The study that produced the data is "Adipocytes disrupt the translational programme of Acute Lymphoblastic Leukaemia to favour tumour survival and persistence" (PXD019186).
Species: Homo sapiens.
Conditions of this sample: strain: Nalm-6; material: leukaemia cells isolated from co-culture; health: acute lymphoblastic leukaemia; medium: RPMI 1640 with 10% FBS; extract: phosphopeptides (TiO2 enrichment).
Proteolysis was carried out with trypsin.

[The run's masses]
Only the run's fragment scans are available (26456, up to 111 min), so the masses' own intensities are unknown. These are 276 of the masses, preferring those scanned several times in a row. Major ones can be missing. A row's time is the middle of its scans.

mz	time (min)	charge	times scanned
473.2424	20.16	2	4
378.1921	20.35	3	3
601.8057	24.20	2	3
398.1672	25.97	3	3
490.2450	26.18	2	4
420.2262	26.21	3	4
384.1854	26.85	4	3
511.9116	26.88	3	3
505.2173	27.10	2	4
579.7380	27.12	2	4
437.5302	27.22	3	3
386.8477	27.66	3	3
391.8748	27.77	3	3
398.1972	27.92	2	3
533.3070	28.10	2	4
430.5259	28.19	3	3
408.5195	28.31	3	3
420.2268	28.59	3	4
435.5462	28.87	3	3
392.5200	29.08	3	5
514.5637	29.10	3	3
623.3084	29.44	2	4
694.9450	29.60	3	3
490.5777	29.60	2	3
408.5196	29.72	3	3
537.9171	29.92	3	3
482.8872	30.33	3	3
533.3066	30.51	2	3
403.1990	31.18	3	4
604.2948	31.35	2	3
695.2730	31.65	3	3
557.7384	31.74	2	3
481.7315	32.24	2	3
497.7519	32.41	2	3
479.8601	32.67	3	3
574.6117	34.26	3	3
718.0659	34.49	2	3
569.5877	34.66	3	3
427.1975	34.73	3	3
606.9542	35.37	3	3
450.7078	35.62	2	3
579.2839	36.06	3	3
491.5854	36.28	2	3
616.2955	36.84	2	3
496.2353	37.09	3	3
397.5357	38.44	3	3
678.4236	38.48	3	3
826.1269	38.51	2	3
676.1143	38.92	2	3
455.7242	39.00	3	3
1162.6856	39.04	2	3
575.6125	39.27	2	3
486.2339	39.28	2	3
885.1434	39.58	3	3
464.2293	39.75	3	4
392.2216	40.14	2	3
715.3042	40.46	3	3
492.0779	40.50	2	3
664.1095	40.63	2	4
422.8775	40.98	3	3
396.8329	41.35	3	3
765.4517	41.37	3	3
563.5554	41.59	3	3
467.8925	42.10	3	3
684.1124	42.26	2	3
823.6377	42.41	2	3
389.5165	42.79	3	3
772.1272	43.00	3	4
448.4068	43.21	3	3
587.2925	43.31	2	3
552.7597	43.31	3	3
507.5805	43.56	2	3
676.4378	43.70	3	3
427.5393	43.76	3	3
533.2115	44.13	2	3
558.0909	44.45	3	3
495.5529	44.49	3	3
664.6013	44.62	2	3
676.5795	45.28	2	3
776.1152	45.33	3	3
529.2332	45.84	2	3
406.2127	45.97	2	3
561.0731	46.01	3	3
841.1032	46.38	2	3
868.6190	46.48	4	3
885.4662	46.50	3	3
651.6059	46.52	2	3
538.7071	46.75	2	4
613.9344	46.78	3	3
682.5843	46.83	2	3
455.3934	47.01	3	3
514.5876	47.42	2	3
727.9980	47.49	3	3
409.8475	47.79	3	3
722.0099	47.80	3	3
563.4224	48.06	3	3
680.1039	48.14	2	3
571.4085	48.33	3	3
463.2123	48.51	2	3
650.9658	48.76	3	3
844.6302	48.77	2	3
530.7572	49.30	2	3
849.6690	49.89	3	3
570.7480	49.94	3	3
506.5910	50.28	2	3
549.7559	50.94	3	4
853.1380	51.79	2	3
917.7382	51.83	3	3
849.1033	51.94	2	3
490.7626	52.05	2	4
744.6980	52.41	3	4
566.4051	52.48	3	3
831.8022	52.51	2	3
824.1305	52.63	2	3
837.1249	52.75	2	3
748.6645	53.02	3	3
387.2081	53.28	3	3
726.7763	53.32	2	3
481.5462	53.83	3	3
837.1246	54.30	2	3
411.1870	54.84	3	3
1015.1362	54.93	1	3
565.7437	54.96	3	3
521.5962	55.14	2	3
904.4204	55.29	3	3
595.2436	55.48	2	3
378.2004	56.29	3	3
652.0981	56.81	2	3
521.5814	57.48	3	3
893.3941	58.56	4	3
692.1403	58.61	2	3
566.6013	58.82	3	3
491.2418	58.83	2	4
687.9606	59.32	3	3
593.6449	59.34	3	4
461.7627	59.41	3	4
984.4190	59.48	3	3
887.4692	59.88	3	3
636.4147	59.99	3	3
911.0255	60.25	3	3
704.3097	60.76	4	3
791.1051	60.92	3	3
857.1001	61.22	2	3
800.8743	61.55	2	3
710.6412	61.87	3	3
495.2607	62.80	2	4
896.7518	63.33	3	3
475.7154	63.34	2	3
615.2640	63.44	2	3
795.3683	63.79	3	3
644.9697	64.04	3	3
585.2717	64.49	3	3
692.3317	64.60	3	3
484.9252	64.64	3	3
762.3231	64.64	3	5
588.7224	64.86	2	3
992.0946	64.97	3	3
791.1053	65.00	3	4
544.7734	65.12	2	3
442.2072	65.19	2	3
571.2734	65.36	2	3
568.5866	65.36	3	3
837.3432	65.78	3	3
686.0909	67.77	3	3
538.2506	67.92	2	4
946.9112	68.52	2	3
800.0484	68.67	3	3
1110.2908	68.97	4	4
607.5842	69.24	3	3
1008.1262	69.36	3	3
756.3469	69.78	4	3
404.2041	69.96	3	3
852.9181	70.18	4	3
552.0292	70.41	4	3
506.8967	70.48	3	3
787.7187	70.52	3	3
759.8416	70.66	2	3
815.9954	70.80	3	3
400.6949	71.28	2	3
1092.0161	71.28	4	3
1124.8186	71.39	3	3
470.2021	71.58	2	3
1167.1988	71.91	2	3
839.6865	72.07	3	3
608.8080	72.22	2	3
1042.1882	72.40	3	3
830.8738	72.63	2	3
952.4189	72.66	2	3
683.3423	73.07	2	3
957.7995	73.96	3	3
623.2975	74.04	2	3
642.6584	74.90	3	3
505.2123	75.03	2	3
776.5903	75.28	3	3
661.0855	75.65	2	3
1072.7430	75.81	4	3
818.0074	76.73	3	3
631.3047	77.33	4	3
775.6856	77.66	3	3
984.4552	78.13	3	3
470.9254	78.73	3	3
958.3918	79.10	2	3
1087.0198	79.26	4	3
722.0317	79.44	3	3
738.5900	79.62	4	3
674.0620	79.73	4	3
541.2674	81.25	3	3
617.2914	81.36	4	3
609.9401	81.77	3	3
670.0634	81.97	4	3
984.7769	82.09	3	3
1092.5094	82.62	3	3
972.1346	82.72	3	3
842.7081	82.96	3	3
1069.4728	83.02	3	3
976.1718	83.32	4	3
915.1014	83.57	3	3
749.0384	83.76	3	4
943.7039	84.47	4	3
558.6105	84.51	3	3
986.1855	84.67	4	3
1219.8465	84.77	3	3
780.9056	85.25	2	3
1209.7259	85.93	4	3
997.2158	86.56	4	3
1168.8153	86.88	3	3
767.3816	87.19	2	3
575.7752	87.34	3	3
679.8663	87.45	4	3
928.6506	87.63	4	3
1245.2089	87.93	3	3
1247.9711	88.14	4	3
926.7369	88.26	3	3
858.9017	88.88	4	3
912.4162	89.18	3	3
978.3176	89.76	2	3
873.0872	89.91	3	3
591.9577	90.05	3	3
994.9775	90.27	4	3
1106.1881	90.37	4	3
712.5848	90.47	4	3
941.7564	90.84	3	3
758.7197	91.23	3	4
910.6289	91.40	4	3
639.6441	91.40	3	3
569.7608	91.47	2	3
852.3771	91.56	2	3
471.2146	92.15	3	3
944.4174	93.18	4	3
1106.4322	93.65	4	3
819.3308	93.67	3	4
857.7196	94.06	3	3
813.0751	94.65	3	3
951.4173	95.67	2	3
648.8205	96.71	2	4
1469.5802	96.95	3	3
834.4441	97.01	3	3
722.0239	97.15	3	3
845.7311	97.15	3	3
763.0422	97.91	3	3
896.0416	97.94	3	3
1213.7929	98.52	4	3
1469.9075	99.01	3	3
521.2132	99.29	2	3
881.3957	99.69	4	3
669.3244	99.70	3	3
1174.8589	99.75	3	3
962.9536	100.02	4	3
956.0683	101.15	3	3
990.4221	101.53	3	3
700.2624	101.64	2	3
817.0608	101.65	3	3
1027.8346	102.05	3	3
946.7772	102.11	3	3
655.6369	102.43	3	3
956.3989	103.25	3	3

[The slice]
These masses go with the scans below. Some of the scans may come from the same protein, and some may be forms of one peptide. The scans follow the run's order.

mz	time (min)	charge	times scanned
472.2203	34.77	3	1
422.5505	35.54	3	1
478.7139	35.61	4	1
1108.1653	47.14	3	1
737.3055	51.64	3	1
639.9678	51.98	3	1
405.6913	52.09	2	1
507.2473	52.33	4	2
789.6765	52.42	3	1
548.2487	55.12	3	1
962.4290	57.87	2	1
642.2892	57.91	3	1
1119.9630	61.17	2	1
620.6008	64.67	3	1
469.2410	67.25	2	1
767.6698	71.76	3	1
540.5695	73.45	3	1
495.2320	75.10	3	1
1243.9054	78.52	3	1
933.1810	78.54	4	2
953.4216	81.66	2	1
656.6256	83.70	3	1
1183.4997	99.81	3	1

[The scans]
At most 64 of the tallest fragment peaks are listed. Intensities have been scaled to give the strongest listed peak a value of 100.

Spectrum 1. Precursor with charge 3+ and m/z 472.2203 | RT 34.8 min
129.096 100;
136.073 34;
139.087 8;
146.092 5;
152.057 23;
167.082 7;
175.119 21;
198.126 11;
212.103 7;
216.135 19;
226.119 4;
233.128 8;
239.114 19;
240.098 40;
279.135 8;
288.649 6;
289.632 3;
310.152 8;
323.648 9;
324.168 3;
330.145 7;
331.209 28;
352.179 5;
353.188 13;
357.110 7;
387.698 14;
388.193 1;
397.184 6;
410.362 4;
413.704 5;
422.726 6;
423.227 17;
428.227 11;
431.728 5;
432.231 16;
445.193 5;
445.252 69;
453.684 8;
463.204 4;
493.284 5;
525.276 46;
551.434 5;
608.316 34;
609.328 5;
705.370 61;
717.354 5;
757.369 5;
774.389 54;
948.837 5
Putative peptide: QQASKS(ph)PYNGVR
Confidence: highly likely, 95%
From: Cyclin-L1 (CCNL1, Q9UK58)
Interpreted peaks:
- 175.119: y1
- 198.126: int SK-H2O
- 216.135: int SK
- 239.114: b2-H2O
- 240.098: b2-NH3
- 310.152: b3-H2O
- 331.209: y3
- 353.188: y6++
- 387.698: y7-H3PO4++
- 397.184: b4-H2O
- 428.227: y4-NH3
- 445.252: y4
- 525.276: b5-H2O
- 608.316: y5
- 705.370: y6
- 774.389: y7-H3PO4

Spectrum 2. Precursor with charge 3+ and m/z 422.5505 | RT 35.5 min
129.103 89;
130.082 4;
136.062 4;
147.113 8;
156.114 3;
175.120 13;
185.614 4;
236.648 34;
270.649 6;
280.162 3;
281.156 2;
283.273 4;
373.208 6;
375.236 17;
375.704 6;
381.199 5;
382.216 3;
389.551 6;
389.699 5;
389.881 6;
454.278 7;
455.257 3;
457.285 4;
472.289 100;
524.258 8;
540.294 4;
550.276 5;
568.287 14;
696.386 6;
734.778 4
Putative peptide: unassigned

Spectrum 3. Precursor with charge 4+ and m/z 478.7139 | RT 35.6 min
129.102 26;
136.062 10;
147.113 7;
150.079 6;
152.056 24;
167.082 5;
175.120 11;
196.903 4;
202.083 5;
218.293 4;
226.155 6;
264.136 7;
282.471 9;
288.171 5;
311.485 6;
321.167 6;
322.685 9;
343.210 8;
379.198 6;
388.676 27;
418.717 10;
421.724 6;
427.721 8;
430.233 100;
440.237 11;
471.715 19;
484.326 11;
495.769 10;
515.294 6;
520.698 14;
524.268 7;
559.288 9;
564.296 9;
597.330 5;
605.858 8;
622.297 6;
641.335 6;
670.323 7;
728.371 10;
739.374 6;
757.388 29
Putative peptide: RPDHSGGS(ph)PSPPTSEPAR
Confidence: more likely than not, 70%
Lower-ranked matches: RPDHS(ph)GGSPSPPTSEPAR (less likely, 10%); RPDHSGGSPS(ph)PPTSEPAR (less likely, 5%)
From: Smad nuclear-interacting protein 1 (SNIP1, Q8TAD8)
Interpreted peaks, assuming the first:
- 175.120: y1
- 202.083: int SGG
- 343.210: y3
- 379.198: y7++
- 388.676: b8-H3PO4++
- 418.717: y8-H2O++
- 427.721: y8++
- 520.698: b10-H2O++
- 559.288: y5
- 739.374: y7-H2O
- 757.388: y7

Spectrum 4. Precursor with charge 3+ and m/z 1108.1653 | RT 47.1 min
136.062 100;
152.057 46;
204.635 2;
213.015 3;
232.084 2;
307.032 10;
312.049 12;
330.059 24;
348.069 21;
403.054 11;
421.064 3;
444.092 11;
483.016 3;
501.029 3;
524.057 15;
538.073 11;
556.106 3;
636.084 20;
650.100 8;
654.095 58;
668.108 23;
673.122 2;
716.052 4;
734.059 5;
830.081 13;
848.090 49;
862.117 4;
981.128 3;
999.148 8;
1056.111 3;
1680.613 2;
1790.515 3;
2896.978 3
Putative peptide: not identified

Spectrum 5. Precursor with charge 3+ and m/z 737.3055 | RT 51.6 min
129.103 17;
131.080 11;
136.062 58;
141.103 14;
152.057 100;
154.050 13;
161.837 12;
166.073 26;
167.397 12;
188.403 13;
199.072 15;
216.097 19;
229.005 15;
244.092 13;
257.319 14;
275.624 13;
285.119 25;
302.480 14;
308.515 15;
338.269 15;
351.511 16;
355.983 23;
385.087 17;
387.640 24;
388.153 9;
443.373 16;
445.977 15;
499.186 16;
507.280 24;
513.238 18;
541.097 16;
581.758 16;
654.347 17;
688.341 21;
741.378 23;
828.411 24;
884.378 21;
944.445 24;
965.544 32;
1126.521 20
Putative peptide: QSDGQTGS(ph)PQNSNSSFSSSVK isolated at M+1
Confidence: more likely than not, 75%
Lower-ranked matches: QSDGQTGSPQNS(ph)NSSFSSSVK isolated at M+1 (less likely, 10%); QSDGQT(ph)GSPQNSNSSFSSSVK isolated at M+1 (less likely, 5%)
From: Putative Polycomb group protein ASXL2 (ASXL2, Q76L83)
Interpreted peaks, assuming the first:
- 129.103: y1-H2O
- 199.072: b2-NH3
- 216.097: b2
- 388.153: b4
- 499.186: b5-NH3
- 507.280: y5
- 654.347: y6
- 741.378: y7
- 828.411: y8
- 1126.521: y11-NH3

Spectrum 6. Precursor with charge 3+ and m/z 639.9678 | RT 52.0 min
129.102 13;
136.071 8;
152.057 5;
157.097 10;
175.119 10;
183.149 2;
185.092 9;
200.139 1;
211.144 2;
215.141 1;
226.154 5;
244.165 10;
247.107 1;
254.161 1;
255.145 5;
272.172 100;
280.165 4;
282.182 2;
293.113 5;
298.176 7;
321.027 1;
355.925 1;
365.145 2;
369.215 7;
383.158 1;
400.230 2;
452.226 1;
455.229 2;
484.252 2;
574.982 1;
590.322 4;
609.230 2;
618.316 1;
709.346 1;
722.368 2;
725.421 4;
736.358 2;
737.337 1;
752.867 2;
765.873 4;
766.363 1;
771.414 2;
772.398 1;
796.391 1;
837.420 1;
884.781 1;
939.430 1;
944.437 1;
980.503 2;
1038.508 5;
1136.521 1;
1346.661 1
Putative peptide: SPLAMSHASGVKTS(ph)PDPR
Confidence: more likely than not, 80%
Lower-ranked matches: SPLAMSHASGVKT(ph)SPDPR (less likely, 20%)
From: Lysine-rich nucleolar protein 1 (KNOP1, Q1ED39)
Interpreted peaks, assuming the first:
- 157.097: a2
- 175.119: y1
- 183.149: int PL-CO
- 185.092: b2
- 211.144: int PL
- 254.161: y2-H2O
- 255.145: y2-NH3
- 272.172: y2
- 280.165: b3-H2O
- 282.182: int PLA
- 298.176: b3
- 369.215: b4
- 484.252: y4
- 939.430: b10
- 1038.508: b11

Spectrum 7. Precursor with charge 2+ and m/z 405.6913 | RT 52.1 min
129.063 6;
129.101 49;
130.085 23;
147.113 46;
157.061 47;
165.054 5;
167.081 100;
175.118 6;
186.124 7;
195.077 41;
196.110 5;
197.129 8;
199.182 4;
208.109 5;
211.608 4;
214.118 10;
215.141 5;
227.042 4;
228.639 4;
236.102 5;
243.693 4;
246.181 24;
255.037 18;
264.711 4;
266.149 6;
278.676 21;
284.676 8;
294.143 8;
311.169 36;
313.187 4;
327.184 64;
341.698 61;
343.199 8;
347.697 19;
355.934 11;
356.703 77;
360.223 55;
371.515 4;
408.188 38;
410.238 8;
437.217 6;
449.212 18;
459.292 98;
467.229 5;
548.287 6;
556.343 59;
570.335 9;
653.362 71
Putative peptide: SS(ph)PVNVK
Confidence: highly likely, 90%
Lower-ranked matches: S(ph)SPVNVK (less likely, 10%)
From: Heterogeneous nuclear ribonucleoprotein U (HNRNPU, Q00839)
Interpreted peaks, assuming the first:
- 129.101: y1-H2O
- 130.085: y1-NH3
- 147.113: y1
- 157.061: b2-H3PO4
- 186.124: int VN-CO
- 197.129: int PV
- 214.118: int VN
- 227.042: a2
- 246.181: y2
- 255.037: b2
- 278.676: y5++
- 311.169: int PVN
- 313.187: y6-H3PO4++
- 343.199: y3-NH3
- 356.703: precursor-H3PO4++
- 360.223: y3
- 410.238: int PVNV
- 459.292: y4
- 556.343: y5

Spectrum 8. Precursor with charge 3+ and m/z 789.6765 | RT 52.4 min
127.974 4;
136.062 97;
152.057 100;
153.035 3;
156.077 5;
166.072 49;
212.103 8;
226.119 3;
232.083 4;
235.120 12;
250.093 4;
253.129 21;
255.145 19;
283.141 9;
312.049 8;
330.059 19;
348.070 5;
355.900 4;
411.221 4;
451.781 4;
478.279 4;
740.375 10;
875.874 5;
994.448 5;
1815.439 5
Putative peptide: GPGAPAS(ph)PSASHPQGLDTT(ph)PKPH
Confidence: less likely, 25%
Lower-ranked matches: GPGAPAS(ph)PSASHPQGLDT(ph)TPKPH (less likely, 5%); GPGAPASPSAS(ph)HPQGLDTT(ph)PKPH (less likely, 5%); GPGAPAS(ph)PSAS(ph)HPQGLDTTPKPH (less likely, 5%)
From: Rho GTPase-activating protein 4 (ARHGAP4, P98171), if the peptide is right
Interpreted peaks, assuming the first:
- 156.077: y1
- 212.103: b3
- 235.120: y2-H2O
- 253.129: y2
- 255.145: a4
- 283.141: b4
- 478.279: y4

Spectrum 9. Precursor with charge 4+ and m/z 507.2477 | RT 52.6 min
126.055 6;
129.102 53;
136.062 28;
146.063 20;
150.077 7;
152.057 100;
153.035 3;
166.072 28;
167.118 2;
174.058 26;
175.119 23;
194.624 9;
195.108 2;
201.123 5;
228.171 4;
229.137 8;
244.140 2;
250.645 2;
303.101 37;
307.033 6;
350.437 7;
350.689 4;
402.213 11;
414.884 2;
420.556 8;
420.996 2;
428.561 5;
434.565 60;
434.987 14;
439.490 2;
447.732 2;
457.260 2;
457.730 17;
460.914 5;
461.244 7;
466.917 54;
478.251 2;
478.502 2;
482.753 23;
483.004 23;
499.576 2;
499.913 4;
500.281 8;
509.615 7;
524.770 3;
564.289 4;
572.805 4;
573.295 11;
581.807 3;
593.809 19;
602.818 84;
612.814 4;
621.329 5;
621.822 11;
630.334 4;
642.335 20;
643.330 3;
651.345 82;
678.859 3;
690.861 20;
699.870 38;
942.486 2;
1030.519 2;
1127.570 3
Putative peptide: (ac)-MEVKPPPGRPQPDS(ph)GRR
Confidence: almost certain, 99%
From: Heterogeneous nuclear ribonucleoprotein A3 (HNRNPA3, P51991)
Interpreted peaks:
- 146.063: a1
- 174.058: b1
- 175.119: y1
- 194.624: y3++
- 228.171: int VK
- 229.137: y4-H3PO4++
- 303.101: b2
- 402.213: b7-H2O++
- 420.556: b11+++
- 447.732: y8-H3PO4++
- 457.260: y4-H3PO4
- 482.753: precursor-H3PO4++++
- 483.004: precursor-H3PO4++++ M+1
- 499.576: y13+++
- 602.818: y11-H3PO4++
- 621.329: b11-H2O++
- 621.822: b11-NH3++
- 630.334: b11++
- 651.345: y12-H3PO4++
- 678.859: b12++
- 699.870: y13-H3PO4++

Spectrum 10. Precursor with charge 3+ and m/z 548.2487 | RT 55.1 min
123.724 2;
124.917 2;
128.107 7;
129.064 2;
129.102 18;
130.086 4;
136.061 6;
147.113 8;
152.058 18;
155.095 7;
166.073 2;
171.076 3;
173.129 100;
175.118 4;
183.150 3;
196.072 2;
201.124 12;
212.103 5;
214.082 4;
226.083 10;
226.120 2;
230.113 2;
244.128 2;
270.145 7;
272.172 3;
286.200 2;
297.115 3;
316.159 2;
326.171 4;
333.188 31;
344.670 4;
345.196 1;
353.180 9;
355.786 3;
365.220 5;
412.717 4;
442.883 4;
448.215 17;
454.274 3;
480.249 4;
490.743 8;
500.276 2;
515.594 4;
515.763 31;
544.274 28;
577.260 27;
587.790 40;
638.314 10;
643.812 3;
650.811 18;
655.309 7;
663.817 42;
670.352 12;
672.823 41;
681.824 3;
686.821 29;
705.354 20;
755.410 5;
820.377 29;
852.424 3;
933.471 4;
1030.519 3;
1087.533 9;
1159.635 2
Putative peptide: SIS(ph)TSGPLDKEDTGR
Confidence: almost certain, 98%
From: C-myc promoter-binding protein (DENND4A, Q7Z401)
Interpreted peaks:
- 173.129: a2
- 175.118: y1
- 201.124: b2
- 244.128: int DK
- 270.145: b3-H3PO4
- 316.159: y3-NH3
- 326.171: int PLD
- 333.188: y3
- 344.670: y6-NH3++
- 353.180: y6++
- 448.215: y4
- 515.594: precursor-H3PO4+++
- 515.763: y9++
- 544.274: y10++
- 577.260: y5
- 587.790: y11++
- 638.314: y12++
- 672.823: y13-H3PO4++
- 705.354: y6
- 820.377: y7
- 933.471: y8
- 1030.519: y9
- 1087.533: y10

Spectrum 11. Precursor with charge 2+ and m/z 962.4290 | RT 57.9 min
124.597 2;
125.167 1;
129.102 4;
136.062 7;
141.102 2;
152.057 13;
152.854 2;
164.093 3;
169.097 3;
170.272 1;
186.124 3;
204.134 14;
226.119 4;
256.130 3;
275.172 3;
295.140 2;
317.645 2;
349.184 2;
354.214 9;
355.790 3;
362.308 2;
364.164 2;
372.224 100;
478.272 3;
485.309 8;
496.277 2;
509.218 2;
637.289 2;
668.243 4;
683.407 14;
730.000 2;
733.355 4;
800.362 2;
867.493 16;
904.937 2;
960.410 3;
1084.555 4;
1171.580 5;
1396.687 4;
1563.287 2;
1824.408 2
Putative peptide: VSSSS(ph)PQSGC(cam)PSPTIPAGK
Confidence: highly likely, 90%
Lower-ranked matches: VS(ph)SSSPQSGC(cam)PSPTIPAGK (less likely, 5%)
From: Putative Polycomb group protein ASXL2 (ASXL2, Q76L83)
Interpreted peaks, assuming the first:
- 129.102: y1-H2O
- 169.097: b2-H2O
- 186.124: y2-H2O
- 204.134: y2
- 226.119: int PQ
- 256.130: b3-H2O
- 275.172: y3
- 354.214: y4-H2O
- 372.224: y4
- 485.309: y5
- 496.277: int PSPTI
- 683.407: y7
- 733.355: y15-H3PO4++
- 867.493: y9
- 1084.555: y11
- 1171.580: y12
- 1396.687: y14

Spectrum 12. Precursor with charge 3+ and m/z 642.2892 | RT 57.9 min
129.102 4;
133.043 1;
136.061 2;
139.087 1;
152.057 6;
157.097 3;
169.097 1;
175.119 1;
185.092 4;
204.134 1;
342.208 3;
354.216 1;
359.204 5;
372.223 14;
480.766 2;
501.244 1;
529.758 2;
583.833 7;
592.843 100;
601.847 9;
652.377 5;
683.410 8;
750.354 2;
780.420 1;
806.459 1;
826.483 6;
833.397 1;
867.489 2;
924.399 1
Putative peptide: VSSSS(ph)PQSGC(cam)PSPTIPAGK isolated at M+1
Confidence: less likely, 25%
Lower-ranked matches: VS(ph)SSSPQSGC(cam)PSPTIPAGK isolated at M+1 (less likely, 15%); VSSS(ph)SPQSGC(cam)PSPTIPAGK isolated at M+1 (less likely, 5%); VSSSSPQS(ph)GC(cam)PSPTIPAGK isolated at M+1 (less likely, 5%)
From: Putative Polycomb group protein ASXL2 (ASXL2, Q76L83), if the peptide is right
Interpreted peaks, assuming the first:
- 129.102: y1-H2O
- 133.043: imm C(cam)
- 169.097: b2-H2O
- 204.134: y2
- 342.208: y7++
- 354.216: y4-H2O
- 372.223: y4
- 683.410: y7
- 867.489: y9

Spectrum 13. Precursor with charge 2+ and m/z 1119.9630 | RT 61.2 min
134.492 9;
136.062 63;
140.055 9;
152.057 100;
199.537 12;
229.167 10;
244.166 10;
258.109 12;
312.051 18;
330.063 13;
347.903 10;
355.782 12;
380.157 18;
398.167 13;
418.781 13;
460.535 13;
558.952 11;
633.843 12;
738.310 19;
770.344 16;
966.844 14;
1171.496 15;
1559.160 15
Putative peptide: EGAAS(ph)PAPETPQPTSPETS(ph)PK
Confidence: less likely, 30%
Lower-ranked matches: EGAASPAPETPQPTS(ph)PETS(ph)PK (less likely, 10%); EGAASPAPET(ph)PQPTSPETS(ph)PK (less likely, 5%); EGAAS(ph)PAPETPQPTSPET(ph)SPK (less likely, 5%)
From: Coiled-coil domain-containing protein 9 (CCDC9, Q9Y3X0), if the peptide is right
Interpreted peaks, assuming the first:
- 244.166: y2
- 258.109: b3
- 398.167: b5-H3PO4
- 738.310: y6

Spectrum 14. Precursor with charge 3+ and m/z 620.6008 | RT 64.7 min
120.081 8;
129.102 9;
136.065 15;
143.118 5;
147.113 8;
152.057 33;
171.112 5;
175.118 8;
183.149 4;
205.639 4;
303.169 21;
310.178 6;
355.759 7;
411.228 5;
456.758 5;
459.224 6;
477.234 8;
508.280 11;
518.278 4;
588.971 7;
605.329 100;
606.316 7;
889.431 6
Putative peptide: VATLNSEEES(ph)DPPTYK
Confidence: less likely, 35%
Lower-ranked matches: VATLNS(ph)EEESDPPTYK (less likely, 35%); VAT(ph)LNSEEESDPPTYK (less likely, 20%)
From: Vigilin (HDLBP, Q00341)
Interpreted peaks, assuming the first:
- 129.102: y1-H2O
- 143.118: a2
- 147.113: y1
- 171.112: b2
- 303.169: y5++
- 310.178: y2
- 411.228: y3
- 459.224: int PPTY
- 508.280: y4
- 605.329: y5

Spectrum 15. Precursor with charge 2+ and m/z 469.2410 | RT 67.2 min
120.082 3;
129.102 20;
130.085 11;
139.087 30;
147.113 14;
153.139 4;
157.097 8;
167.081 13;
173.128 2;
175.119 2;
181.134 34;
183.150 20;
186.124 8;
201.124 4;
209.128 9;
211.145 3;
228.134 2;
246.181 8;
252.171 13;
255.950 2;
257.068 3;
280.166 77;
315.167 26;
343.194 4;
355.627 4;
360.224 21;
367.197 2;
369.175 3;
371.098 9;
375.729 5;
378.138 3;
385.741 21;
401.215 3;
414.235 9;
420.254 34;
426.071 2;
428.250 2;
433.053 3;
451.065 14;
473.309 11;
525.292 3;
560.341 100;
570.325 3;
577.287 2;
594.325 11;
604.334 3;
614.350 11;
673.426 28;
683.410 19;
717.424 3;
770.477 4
Putative peptide: S(ph)PISINVK
Confidence: almost certain, 99%
From: Cyclin-L1 (CCNL1, Q9UK58)
Interpreted peaks:
- 129.102: y1-H2O
- 130.085: y1-NH3
- 147.113: y1
- 167.081: b2-H3PO4
- 173.128: int IS-CO
- 183.150: int PI-CO
- 201.124: int IS
- 211.145: int PI
- 228.134: int IN
- 246.181: y2
- 280.166: b3-H3PO4
- 315.167: int SIN
- 343.194: y3-NH3
- 360.224: y3
- 367.197: b4-H3PO4
- 385.741: y7++
- 414.235: int SINV
- 420.254: precursor-H3PO4++
- 428.250: int ISIN
- 473.309: y4
- 560.341: y5
- 594.325: b6-H3PO4
- 673.426: y6
- 770.477: y7

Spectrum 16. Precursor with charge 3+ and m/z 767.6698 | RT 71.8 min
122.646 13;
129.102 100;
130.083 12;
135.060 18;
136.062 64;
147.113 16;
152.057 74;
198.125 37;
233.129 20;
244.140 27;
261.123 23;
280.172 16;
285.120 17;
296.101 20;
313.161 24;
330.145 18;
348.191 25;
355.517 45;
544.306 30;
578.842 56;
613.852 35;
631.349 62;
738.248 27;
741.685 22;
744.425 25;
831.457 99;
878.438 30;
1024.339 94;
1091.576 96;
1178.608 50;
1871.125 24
Putative peptide: RSS(ph)PDDGNDVSPYSLSPVSNK
Confidence: highly likely, 90%
Lower-ranked matches: RS(ph)SPDDGNDVSPYSLSPVSNK (less likely, 5%)
From: Fizzy-related protein homolog (FZR1, Q9UM11)
Interpreted peaks, assuming the first:
- 129.102: y1-H2O
- 147.113: y1
- 233.129: int PY-CO
- 244.140: b2
- 261.123: int PY
- 313.161: b3-H3PO4
- 348.191: y3
- 544.306: y5
- 631.349: y6
- 738.248: b6
- 744.425: y7
- 831.457: y8
- 1024.339: b9
- 1091.576: y10
- 1178.608: y11

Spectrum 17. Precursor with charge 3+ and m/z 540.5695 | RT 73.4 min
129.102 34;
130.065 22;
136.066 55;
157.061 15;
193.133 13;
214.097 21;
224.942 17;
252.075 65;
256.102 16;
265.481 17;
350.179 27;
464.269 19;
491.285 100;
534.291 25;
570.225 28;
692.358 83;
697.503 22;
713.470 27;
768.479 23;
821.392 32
Putative peptide: S(ph)ASSSWLEGTSTQAK
Confidence: less likely, 20%
Lower-ranked matches: SAS(ph)SSWLEGTSTQAK (less likely, 15%); SASS(ph)SWLEGTSTQAK (less likely, 15%); SASSS(ph)WLEGTSTQAK (less likely, 10%)
From: Protein phosphatase 1 regulatory subunit 12C (PPP1R12C, Q9BZL4), if the peptide is right
Interpreted peaks, assuming the first:
- 129.102: y1-H2O
- 534.291: y5
- 692.358: y7
- 821.392: y8

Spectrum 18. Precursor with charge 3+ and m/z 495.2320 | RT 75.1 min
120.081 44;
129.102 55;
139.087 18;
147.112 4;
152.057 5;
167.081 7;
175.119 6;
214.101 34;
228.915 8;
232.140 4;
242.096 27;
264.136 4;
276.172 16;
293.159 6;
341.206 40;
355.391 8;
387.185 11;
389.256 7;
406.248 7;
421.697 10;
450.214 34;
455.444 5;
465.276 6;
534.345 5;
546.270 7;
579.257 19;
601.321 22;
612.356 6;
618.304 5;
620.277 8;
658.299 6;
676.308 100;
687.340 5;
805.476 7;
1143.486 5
Putative peptide: unassigned

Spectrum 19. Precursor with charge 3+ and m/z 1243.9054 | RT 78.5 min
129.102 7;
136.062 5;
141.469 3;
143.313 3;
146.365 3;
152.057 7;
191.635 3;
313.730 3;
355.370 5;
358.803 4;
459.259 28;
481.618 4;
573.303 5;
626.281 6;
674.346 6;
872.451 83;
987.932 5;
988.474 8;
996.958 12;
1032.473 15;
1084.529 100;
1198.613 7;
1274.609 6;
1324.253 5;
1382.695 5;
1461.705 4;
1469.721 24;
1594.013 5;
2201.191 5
Putative peptide: KYTLENKEEGSLS(ph)DTEADAVSGQLPDPTTNPSAGK
Confidence: less likely, 30%
Lower-ranked matches: KYTLENKEEGS(ph)LSDTEADAVSGQLPDPTTNPSAGK (less likely, 25%); KYT(ph)LENKEEGSLSDTEADAVSGQLPDPTTNPSAGK (less likely, 15%); KYTLENKEEGSLSDT(ph)EADAVSGQLPDPTTNPSAGK (less likely, 15%)
From: Leucine-rich repeat-containing protein 47 (LRRC47, Q8N1G4)
Interpreted peaks, assuming the first:
- 129.102: y1-H2O
- 459.259: y5
- 573.303: y6
- 626.281: int PDPTTN
- 674.346: y7
- 872.451: y9
- 996.958: b18-H3PO4++
- 1032.473: b19-H3PO4++
- 1084.529: y11
- 1274.609: b24-H3PO4++
- 1382.695: y14
- 1461.705: b13-H3PO4
- 1469.721: y15

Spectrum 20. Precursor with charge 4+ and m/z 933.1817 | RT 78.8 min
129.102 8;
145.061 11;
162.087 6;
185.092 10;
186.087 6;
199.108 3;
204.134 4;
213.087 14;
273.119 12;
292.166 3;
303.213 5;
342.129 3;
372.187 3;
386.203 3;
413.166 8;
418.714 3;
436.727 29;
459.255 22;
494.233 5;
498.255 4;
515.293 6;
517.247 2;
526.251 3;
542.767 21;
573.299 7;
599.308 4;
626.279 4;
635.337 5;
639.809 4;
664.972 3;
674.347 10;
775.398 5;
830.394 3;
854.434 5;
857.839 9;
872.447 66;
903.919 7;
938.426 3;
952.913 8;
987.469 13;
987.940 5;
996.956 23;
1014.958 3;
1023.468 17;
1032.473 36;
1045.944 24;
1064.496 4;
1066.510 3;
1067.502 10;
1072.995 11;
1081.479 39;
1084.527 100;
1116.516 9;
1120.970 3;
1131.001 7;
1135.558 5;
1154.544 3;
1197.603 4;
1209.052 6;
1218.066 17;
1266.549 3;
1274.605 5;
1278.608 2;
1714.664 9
Putative peptide: KYTLENKEEGS(ph)LSDTEADAVSGQLPDPTTNPSAGK
Confidence: about even, 40%
Lower-ranked matches: KYTLENKEEGSLS(ph)DTEADAVSGQLPDPTTNPSAGK (about even, 40%); KYTLENKEEGSLSDT(ph)EADAVSGQLPDPTTNPSAGK (less likely, 5%)
From: Leucine-rich repeat-containing protein 47 (LRRC47, Q8N1G4)
Interpreted peaks, assuming the first:
- 129.102: y1-H2O
- 145.061: int SG
- 185.092: int PS
- 186.087: int GQ
- 199.108: int PT
- 204.134: y2
- 213.087: int PD
- 273.119: int SGQ
- 292.166: b2
- 372.187: int ENK
- 386.203: int SGQL
- 436.727: y9++
- 459.255: y5
- 494.233: y10++
- 542.767: y11++
- 573.299: y6
- 599.308: y12++
- 626.279: int PDPTTN
- 635.337: b5
- 674.347: y7
- 775.398: y8
- 854.434: y9-H2O
- 872.447: y9
- 903.919: b16-H3PO4++
- 952.913: b16++
- 987.469: y10
- 996.956: b18-H3PO4++
- 1032.473: y30+++
- 1045.944: b18++
- 1066.510: y11-H2O
- 1067.502: y11-NH3
- 1084.527: y11
- 1131.001: b20++
- 1135.558: b9
- 1197.603: y12
- 1218.066: b23-H3PO4++
- 1274.605: b24-H3PO4++

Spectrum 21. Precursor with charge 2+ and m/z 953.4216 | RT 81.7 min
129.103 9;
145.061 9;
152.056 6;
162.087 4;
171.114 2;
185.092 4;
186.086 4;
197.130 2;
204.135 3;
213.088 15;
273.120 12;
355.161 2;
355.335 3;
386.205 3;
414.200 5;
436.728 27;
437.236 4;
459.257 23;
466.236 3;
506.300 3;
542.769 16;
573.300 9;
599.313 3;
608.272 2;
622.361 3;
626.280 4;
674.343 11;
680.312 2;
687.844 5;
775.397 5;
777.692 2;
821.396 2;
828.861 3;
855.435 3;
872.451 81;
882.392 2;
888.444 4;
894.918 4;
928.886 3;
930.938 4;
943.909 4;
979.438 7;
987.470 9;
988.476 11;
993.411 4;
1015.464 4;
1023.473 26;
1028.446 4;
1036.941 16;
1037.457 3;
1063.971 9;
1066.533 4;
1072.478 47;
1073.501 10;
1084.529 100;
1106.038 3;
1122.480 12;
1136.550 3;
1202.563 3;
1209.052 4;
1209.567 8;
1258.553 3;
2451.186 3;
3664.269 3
Putative peptide: ADAVS(ph)GQLPDPTTNPSAGK
Confidence: highly likely, 90%
From: Leucine-rich repeat-containing protein 47 (LRRC47, Q8N1G4)
Interpreted peaks:
- 129.103: y1-H2O
- 171.114: int AV
- 185.092: int PS
- 186.086: int GQ
- 204.135: y2
- 213.088: int PD
- 414.200: int PTTN
- 436.728: y9++
- 459.257: y5
- 542.769: y11++
- 573.300: y6
- 599.313: y12++
- 626.280: int PDPTTN
- 674.343: y7
- 775.397: y8
- 872.451: y9
- 987.470: y10
- 1084.529: y11

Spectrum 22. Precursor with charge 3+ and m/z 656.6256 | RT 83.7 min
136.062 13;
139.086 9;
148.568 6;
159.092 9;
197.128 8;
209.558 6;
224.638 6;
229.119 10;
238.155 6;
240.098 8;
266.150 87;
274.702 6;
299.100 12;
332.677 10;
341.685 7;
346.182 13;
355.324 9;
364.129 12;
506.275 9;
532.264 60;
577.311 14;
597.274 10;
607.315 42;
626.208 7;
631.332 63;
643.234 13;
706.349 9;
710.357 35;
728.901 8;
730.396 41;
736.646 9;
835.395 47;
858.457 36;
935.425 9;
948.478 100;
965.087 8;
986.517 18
Putative peptide: S(ph)DNETNLQQQVVWGNR
Confidence: more likely than not, 80%
Lower-ranked matches: SDNET(ph)NLQQQVVWGNR (less likely, 15%)
From: C-myc promoter-binding protein (DENND4A, Q7Z401)
Interpreted peaks, assuming the first:
- 159.092: imm W
- 299.100: b3-H3PO4
- 346.182: y3
- 532.264: y4
- 631.332: y5
- 643.234: b6-H3PO4
- 730.396: y6
- 858.457: y7
- 986.517: y8

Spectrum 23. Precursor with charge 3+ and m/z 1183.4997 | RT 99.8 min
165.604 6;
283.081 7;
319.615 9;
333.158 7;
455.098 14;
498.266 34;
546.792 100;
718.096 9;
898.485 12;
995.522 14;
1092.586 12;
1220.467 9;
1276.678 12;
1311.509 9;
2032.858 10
Putative peptide: (pyro)-QVLLKPQVS(ph)EDDDDS(ph)DTDEPSPPPASGAATPAR
Confidence: less likely, 20%
Lower-ranked matches: (pyro)-QVLLKPQVS(ph)EDDDDSDT(ph)DEPSPPPASGAATPAR (less likely, 10%); (pyro)-QVLLKPQVSEDDDDS(ph)DT(ph)DEPSPPPASGAATPAR (less likely, 10%); (pyro)-QVLLKPQVS(ph)EDDDDSDTDEPS(ph)PPPASGAATPAR (less likely, 10%)
From: MLX-interacting protein (MLXIP, Q9HAP2), if the peptide is right
Interpreted peaks, assuming the first:
- 498.266: y11++
- 546.792: y12++
- 898.485: y10
- 995.522: y11
- 1092.586: y12
- 1220.467: b21-NH3++
- 1276.678: y14

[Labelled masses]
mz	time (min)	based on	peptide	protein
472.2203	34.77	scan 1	QQASKS(ph)PYNGVR	CCNL1
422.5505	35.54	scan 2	unknown	-
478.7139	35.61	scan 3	RPDHSGGS(ph)PSPPTSEPAR (site uncertain)	SNIP1
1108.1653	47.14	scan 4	unknown	-
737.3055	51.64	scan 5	QSDGQTGS(ph)PQNSNSSFSSSVK isolated at M+1 (site uncertain)	ASXL2
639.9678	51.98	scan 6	SPLAMSHASGVKTS(ph)PDPR (site uncertain)	KNOP1
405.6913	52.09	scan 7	SS(ph)PVNVK (site uncertain)	HNRNPU
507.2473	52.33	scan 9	(ac)-MEVKPPPGRPQPDS(ph)GRR	HNRNPA3
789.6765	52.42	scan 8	GPGAPAS(ph)PSASHPQGLDTT(ph)PKPH (only a guess)	ARHGAP4, if the peptide is right
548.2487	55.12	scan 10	SIS(ph)TSGPLDKEDTGR	DENND4A
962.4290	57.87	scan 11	VSSSS(ph)PQSGC(cam)PSPTIPAGK (site uncertain)	ASXL2
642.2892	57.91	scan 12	VSSSS(ph)PQSGC(cam)PSPTIPAGK isolated at M+1 (only a guess)	ASXL2, if the peptide is right
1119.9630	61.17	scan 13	EGAAS(ph)PAPETPQPTSPETS(ph)PK (only a guess)	CCDC9, if the peptide is right
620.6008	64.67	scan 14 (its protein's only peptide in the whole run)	VATLNSEEES(ph)DPPTYK (site uncertain)	HDLBP (rests on one peptide)
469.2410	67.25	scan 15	S(ph)PISINVK	CCNL1
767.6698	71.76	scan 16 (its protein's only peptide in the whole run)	RSS(ph)PDDGNDVSPYSLSPVSNK (site uncertain)	FZR1 (rests on one peptide)
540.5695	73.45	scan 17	S(ph)ASSSWLEGTSTQAK (only a guess)	PPP1R12C, if the peptide is right
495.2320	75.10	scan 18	unknown	-
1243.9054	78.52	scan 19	KYTLENKEEGSLS(ph)DTEADAVSGQLPDPTTNPSAGK (site uncertain)	LRRC47
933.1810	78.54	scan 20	KYTLENKEEGS(ph)LSDTEADAVSGQLPDPTTNPSAGK (site uncertain)	LRRC47
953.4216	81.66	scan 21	ADAVS(ph)GQLPDPTTNPSAGK	LRRC47
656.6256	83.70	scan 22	S(ph)DNETNLQQQVVWGNR (site uncertain)	DENND4A
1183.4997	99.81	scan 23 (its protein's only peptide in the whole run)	(pyro)-QVLLKPQVS(ph)EDDDDS(ph)DTDEPSPPPASGAATPAR (only a guess)	MLXIP, if the peptide is right (rests on one peptide)

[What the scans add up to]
- Scans 1 and 15: 2 peptides of Cyclin-L1 (CCNL1, Q9UK58). These scans cover residues 352-359 and 369-380 of its 526 residues.
- Scans 5 and 11: 2 peptides of Putative Polycomb group protein ASXL2 (ASXL2, Q76L83). These scans cover residues 135-153 and 217-237 of its 1435 residues. Scan 12 may belong here too.
- Scans 10 and 22: 2 peptides of C-myc promoter-binding protein (DENND4A, Q7Z401). These scans cover residues 1015-1030 and 1587-1601 of its 1863 residues.
- Scans 19, 20 and 21: 2 peptides of Leucine-rich repeat-containing protein 47 (LRRC47, Q8N1G4). These scans cover residues 508-542 of its 583 residues.